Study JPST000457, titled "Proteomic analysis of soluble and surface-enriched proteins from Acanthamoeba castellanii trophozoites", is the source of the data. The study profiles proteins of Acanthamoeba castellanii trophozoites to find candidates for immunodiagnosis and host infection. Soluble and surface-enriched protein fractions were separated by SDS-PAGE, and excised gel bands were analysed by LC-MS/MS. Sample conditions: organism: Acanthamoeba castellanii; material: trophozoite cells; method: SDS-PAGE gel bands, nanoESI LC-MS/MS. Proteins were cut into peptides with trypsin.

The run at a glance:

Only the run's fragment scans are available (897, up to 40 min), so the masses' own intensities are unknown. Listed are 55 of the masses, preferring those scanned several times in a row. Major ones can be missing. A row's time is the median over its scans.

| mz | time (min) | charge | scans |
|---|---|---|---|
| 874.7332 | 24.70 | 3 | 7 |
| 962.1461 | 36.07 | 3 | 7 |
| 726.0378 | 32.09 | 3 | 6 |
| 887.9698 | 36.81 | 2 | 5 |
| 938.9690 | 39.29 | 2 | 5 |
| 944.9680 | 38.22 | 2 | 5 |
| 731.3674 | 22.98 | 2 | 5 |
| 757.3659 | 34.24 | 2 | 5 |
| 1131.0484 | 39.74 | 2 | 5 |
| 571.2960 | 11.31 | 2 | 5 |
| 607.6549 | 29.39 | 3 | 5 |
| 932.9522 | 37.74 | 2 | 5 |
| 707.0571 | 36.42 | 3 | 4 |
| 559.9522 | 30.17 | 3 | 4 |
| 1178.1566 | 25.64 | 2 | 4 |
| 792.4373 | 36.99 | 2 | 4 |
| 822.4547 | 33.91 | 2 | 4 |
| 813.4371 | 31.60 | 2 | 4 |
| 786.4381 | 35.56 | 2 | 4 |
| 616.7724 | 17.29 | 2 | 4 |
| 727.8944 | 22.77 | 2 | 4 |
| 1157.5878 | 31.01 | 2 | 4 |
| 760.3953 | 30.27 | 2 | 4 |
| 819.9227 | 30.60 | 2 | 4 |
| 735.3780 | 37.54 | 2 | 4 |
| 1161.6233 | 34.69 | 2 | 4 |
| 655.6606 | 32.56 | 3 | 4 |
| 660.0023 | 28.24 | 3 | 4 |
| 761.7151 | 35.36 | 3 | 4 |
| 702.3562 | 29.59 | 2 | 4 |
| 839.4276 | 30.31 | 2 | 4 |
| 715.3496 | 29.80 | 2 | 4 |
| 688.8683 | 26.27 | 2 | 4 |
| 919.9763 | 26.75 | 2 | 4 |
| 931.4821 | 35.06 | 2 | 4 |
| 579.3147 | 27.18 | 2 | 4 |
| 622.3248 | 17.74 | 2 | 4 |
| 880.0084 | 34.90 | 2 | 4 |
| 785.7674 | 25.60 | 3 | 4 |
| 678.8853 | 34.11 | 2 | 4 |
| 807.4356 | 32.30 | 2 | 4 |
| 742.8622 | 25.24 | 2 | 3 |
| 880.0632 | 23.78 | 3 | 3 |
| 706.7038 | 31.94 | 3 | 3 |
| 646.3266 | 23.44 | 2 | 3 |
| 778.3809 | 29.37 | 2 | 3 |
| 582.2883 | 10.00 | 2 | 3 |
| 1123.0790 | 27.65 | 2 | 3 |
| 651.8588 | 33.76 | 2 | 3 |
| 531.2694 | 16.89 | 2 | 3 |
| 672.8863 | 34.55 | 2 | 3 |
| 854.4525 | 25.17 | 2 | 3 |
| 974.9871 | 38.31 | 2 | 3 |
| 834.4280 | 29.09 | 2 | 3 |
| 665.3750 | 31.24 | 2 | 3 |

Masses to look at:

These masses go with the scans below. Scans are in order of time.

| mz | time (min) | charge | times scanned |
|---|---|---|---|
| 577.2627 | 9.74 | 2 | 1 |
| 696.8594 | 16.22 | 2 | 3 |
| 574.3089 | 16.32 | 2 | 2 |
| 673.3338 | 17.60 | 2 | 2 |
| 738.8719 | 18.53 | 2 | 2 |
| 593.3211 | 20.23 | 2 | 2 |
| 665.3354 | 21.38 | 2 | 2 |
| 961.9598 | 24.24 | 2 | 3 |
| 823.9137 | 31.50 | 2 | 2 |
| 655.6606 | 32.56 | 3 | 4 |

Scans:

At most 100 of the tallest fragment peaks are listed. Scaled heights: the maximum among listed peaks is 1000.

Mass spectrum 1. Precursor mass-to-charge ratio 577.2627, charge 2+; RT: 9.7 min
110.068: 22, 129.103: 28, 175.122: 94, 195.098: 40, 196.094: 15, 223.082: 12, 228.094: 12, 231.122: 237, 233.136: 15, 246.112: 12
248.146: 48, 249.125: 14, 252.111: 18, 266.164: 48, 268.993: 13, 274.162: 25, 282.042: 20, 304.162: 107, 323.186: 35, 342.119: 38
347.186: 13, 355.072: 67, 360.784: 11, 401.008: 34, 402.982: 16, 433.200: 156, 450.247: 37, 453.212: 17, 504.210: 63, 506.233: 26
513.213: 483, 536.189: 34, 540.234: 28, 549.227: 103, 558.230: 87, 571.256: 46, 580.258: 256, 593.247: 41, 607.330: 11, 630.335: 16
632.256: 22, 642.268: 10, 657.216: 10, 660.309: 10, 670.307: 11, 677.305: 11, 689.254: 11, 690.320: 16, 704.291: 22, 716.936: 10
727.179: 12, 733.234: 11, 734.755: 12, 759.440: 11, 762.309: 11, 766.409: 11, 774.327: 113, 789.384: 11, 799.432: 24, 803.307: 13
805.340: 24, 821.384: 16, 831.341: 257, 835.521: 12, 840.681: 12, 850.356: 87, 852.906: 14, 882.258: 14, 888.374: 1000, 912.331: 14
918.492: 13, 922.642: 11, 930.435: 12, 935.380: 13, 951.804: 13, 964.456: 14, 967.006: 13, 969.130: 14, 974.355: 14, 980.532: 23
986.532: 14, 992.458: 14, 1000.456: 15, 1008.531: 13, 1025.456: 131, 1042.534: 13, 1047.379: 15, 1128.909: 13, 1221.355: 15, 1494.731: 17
Peptide candidates: none found

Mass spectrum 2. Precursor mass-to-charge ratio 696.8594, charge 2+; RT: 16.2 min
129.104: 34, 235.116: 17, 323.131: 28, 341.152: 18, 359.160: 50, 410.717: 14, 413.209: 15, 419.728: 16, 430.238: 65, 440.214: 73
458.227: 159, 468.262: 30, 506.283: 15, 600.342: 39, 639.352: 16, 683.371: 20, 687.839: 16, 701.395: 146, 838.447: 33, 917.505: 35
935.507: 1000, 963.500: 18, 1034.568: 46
Peptide candidates: {"DDKVPHTGLPGTR": "almost certain, 99%"}
Fragment ions:
430.238  y4
600.342  y6
701.395  y7
838.447  y8
419.728  y8^2
935.507  y9
468.262  y9^2
1034.568  y10
639.352  y12^2
359.160  b3
458.227  b4
963.500  b9
413.209  y4-17
683.371  y7-18
410.717  y8-18^2
917.505  y9-18
341.152  b3-18
440.214  b4-18

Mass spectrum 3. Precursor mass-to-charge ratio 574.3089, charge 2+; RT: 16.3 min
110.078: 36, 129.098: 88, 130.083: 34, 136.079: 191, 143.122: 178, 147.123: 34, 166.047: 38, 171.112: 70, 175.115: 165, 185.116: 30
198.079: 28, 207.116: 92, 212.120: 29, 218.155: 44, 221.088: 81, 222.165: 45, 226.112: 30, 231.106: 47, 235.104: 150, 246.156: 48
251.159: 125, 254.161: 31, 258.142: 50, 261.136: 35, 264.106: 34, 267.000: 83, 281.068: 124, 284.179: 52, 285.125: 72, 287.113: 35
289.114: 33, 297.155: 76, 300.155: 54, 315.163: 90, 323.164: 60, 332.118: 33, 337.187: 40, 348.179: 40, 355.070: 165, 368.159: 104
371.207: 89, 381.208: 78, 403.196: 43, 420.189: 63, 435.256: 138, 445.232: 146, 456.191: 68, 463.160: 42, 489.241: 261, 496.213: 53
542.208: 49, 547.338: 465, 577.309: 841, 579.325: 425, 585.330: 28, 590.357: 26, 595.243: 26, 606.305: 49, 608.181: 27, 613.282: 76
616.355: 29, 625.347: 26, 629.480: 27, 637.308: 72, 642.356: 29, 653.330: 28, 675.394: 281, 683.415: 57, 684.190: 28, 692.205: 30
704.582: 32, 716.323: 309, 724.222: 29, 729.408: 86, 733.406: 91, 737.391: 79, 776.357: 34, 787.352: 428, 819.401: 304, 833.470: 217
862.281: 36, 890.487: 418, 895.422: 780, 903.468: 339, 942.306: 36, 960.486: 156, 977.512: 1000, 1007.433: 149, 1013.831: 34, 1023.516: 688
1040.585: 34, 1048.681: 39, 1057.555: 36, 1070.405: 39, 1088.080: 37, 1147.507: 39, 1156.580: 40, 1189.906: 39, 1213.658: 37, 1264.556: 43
Peptide candidates: {"GISGSAQPFKR": "highly likely, 95%"}
Fragment ions:
547.338  y4
675.394  y5
833.470  y7
890.487  y8
977.512  y9
171.112  b2
258.142  b3
315.163  b4
729.408  y6-17
960.486  y9-17
297.155  b4-18

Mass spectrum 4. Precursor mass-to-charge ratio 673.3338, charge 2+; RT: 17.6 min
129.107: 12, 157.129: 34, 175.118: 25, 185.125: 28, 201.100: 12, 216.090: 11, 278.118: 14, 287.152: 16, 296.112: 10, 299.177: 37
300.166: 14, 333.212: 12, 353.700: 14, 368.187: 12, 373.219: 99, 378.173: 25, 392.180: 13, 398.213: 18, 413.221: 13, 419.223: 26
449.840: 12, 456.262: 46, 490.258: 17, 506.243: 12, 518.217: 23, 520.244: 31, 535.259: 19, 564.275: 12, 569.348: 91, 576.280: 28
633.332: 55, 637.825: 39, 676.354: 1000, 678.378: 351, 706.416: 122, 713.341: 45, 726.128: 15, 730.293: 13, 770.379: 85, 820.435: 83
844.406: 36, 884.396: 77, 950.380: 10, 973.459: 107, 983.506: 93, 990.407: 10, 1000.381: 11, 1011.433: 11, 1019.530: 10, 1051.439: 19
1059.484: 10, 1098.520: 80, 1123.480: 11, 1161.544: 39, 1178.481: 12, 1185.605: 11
Peptide candidates: {"AINYNHLM[Oxidation]PTR": "almost certain, 98%"}
Fragment ions:
175.118  y1
373.219  y3
633.332  y5
1161.544  y9
637.825  y10^2
299.177  b3
576.280  b5
713.341  b6
973.459  b8
983.506  y8-64

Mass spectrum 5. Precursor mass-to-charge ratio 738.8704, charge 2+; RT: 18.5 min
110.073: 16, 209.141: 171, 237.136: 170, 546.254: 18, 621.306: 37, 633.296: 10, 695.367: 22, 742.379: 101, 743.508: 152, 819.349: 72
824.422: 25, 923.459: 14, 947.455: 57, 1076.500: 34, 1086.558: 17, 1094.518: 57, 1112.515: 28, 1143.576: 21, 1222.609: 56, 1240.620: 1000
Peptide candidates: no reliable match

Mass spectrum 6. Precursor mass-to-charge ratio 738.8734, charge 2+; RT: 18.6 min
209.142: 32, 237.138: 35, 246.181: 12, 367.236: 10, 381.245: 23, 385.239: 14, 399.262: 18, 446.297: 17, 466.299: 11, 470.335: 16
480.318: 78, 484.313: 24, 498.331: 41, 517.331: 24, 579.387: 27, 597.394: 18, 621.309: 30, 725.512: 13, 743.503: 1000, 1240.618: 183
Peptide candidates: none found

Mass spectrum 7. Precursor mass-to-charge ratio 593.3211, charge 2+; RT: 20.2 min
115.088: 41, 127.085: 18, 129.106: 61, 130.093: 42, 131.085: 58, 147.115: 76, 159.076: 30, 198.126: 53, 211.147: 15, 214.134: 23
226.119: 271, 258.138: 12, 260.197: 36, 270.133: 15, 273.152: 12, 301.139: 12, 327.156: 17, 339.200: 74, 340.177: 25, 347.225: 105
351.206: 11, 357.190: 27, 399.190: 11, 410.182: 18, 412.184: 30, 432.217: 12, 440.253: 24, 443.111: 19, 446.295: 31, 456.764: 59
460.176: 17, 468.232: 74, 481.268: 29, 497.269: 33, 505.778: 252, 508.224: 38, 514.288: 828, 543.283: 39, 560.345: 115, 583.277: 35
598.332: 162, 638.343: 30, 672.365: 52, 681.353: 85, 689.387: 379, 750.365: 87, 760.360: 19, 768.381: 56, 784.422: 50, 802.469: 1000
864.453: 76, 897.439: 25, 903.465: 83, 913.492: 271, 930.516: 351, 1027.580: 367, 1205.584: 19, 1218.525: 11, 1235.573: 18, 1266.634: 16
Peptide candidates: {"SAPQIENVTVK": "almost certain, 99%"}
Fragment ions:
147.115  y1
347.225  y3
446.295  y4
560.345  y5
689.387  y6
802.469  y7
930.516  y8
1027.580  y9
514.288  y9^2
159.076  b2
497.269  b5
672.365  y6-17
913.492  y8-17
456.764  y8-18^2
505.778  y9-17^2
198.126  int PQ-28
226.119  int PQ
339.200  int PQI
681.353  int PQIENV

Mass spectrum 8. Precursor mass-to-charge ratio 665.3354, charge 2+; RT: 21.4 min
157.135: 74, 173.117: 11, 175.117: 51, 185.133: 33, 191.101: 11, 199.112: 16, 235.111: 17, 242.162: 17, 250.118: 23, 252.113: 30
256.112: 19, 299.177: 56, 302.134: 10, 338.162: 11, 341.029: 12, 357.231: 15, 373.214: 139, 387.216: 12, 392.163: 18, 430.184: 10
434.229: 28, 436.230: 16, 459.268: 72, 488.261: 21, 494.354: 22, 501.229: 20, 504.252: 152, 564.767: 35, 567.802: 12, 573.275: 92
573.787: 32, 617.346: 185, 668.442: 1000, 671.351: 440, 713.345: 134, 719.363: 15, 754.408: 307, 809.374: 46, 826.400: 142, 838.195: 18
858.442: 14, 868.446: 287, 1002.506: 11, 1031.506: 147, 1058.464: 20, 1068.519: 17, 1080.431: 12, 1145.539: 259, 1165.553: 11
Relative to scan 4, this peptide measures about 16.00 Da lighter. Recurring here: scan 4's b3, b6, y1 and y3. Moved by the same mass: that scan's y5 to 617.346, y9 to 1145.539.
Peptide candidates: {"AINYNHLMPTR": "almost certain, 99%"}
Fragment ions:
175.117  y1
373.214  y3
504.252  y4
617.346  y5
754.408  y6
868.446  y7
1031.506  y8
1145.539  y9
573.275  y9^2
299.177  b3
713.345  b6
564.767  y9-17^2
157.135  a2

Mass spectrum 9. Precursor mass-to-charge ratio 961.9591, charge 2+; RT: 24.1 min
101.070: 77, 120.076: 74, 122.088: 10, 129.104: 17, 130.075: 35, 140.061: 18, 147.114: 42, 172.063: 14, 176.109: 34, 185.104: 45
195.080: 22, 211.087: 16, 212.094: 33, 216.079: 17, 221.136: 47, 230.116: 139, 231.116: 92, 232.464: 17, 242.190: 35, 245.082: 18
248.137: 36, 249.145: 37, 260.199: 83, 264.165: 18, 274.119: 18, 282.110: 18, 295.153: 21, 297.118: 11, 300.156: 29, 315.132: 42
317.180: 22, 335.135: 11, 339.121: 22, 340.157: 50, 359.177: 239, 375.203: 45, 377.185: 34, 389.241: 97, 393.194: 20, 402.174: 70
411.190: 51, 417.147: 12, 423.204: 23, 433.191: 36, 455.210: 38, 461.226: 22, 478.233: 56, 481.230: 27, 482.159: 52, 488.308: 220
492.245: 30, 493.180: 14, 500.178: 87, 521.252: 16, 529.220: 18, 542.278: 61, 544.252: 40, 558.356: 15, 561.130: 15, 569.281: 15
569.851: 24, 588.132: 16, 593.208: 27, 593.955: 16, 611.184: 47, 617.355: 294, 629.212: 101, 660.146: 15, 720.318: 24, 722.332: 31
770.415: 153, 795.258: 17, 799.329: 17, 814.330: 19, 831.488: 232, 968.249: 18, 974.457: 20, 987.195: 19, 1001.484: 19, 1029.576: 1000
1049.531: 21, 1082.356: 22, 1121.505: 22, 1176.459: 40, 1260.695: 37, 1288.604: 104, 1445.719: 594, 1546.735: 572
Peptide candidates: unidentified

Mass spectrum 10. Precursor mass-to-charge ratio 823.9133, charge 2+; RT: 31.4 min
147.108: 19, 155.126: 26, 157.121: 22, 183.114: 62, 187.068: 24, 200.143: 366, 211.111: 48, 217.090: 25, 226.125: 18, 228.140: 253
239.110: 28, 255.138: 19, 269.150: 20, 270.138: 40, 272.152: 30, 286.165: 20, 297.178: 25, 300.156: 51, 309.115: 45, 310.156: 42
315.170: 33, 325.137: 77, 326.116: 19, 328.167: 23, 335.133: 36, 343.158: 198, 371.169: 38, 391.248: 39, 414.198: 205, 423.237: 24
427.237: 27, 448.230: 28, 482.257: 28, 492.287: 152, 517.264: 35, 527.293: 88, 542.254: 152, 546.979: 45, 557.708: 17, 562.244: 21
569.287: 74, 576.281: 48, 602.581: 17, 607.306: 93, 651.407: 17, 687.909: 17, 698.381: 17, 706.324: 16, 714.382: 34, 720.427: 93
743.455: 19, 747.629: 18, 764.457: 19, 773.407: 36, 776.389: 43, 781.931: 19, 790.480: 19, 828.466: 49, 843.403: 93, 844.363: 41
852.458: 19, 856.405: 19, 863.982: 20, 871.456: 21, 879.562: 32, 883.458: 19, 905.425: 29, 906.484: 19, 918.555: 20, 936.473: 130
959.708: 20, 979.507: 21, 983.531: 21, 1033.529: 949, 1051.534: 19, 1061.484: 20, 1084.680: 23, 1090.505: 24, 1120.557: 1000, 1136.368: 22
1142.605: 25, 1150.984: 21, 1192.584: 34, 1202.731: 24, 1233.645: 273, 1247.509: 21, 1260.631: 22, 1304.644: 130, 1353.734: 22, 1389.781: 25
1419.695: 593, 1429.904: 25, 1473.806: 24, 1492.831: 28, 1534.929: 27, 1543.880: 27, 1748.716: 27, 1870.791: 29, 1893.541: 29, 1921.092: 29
Peptide candidates: {"NIDALSPTDLDTLMK": "almost certain, 99%"}
Fragment ions:
492.287  y4
607.306  y5
936.473  y8
1033.529  y9
517.264  y9^2
1120.557  y10
1233.645  y11
1419.695  y13
343.158  b3
414.198  b4
527.293  b5
211.111  b2-17
315.170  a3
300.156  int IDA

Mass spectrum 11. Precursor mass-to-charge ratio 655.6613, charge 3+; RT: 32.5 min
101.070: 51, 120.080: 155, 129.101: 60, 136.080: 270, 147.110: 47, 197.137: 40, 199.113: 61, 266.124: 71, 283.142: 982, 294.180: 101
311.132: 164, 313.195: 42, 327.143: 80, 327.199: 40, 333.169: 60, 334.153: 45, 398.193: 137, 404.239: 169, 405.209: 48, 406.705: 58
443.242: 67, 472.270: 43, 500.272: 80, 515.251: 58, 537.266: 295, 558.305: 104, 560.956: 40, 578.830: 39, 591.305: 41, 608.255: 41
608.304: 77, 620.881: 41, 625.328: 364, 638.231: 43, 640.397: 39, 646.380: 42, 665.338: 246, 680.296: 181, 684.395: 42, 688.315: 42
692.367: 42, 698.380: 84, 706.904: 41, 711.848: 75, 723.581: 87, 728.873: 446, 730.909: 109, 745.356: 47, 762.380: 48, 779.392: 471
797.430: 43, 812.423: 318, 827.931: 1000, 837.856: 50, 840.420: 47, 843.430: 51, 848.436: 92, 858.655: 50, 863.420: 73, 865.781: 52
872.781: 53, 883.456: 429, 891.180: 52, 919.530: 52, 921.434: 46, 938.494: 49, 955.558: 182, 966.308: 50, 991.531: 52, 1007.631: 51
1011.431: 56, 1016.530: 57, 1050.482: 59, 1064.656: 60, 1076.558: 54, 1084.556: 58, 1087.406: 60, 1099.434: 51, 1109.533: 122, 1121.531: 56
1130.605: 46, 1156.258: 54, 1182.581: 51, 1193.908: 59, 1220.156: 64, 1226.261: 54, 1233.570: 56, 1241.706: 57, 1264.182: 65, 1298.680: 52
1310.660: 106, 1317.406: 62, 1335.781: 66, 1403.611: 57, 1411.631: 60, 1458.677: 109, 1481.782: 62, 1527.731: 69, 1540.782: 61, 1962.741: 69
Peptide candidates: {"YFPTQALNFAFKDQFK": "highly likely, 90%"}
Fragment ions:
147.110  y1
294.180  y2
537.266  y4
812.423  y6
883.456  y7
728.873  y12^2
779.392  y13^2
827.931  y14^2
311.132  b2
129.101  y1-18
405.209  y3-17
1310.660  y11-18
1540.782  y13-17
283.142  a2
625.328  int PTQALN
101.070  immonium Q
120.080  immonium F

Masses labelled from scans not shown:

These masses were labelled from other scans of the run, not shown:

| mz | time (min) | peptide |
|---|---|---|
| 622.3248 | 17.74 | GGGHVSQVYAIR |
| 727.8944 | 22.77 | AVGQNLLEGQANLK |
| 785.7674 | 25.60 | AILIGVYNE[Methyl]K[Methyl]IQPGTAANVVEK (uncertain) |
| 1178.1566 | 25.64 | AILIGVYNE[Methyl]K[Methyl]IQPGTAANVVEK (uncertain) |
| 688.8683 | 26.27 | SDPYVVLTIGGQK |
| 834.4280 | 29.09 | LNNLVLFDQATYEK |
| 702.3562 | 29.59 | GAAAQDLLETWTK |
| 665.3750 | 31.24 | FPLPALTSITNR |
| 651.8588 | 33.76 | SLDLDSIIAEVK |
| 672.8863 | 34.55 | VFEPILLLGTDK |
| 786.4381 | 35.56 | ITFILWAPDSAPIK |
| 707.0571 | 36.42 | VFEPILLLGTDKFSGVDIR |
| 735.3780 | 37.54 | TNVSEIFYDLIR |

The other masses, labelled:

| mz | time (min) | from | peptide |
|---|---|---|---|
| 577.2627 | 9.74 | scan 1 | unassigned |
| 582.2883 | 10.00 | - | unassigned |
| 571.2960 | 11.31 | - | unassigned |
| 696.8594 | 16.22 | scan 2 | DDKVPHTGLPGTR |
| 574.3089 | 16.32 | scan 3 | GISGSAQPFKR |
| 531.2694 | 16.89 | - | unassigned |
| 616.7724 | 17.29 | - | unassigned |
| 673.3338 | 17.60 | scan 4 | AINYNHLM[Oxidation]PTR |
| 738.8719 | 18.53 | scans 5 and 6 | unassigned |
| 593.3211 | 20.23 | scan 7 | SAPQIENVTVK |
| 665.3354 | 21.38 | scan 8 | AINYNHLMPTR |
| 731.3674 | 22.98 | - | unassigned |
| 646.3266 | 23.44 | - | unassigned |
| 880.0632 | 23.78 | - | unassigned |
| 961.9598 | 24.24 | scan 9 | unassigned |
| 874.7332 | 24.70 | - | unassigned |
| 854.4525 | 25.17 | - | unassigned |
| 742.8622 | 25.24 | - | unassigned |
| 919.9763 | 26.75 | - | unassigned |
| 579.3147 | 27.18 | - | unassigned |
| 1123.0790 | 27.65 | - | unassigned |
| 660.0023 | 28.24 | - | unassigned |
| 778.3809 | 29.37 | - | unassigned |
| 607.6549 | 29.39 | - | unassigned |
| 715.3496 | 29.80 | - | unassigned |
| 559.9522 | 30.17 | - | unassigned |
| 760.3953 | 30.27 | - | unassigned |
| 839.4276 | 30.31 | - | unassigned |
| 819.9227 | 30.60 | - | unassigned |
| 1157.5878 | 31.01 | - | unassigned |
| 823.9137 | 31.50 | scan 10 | NIDALSPTDLDTLMK |
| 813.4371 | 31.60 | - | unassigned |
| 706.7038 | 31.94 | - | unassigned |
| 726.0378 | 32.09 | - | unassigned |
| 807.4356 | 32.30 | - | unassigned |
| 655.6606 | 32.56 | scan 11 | YFPTQALNFAFKDQFK |
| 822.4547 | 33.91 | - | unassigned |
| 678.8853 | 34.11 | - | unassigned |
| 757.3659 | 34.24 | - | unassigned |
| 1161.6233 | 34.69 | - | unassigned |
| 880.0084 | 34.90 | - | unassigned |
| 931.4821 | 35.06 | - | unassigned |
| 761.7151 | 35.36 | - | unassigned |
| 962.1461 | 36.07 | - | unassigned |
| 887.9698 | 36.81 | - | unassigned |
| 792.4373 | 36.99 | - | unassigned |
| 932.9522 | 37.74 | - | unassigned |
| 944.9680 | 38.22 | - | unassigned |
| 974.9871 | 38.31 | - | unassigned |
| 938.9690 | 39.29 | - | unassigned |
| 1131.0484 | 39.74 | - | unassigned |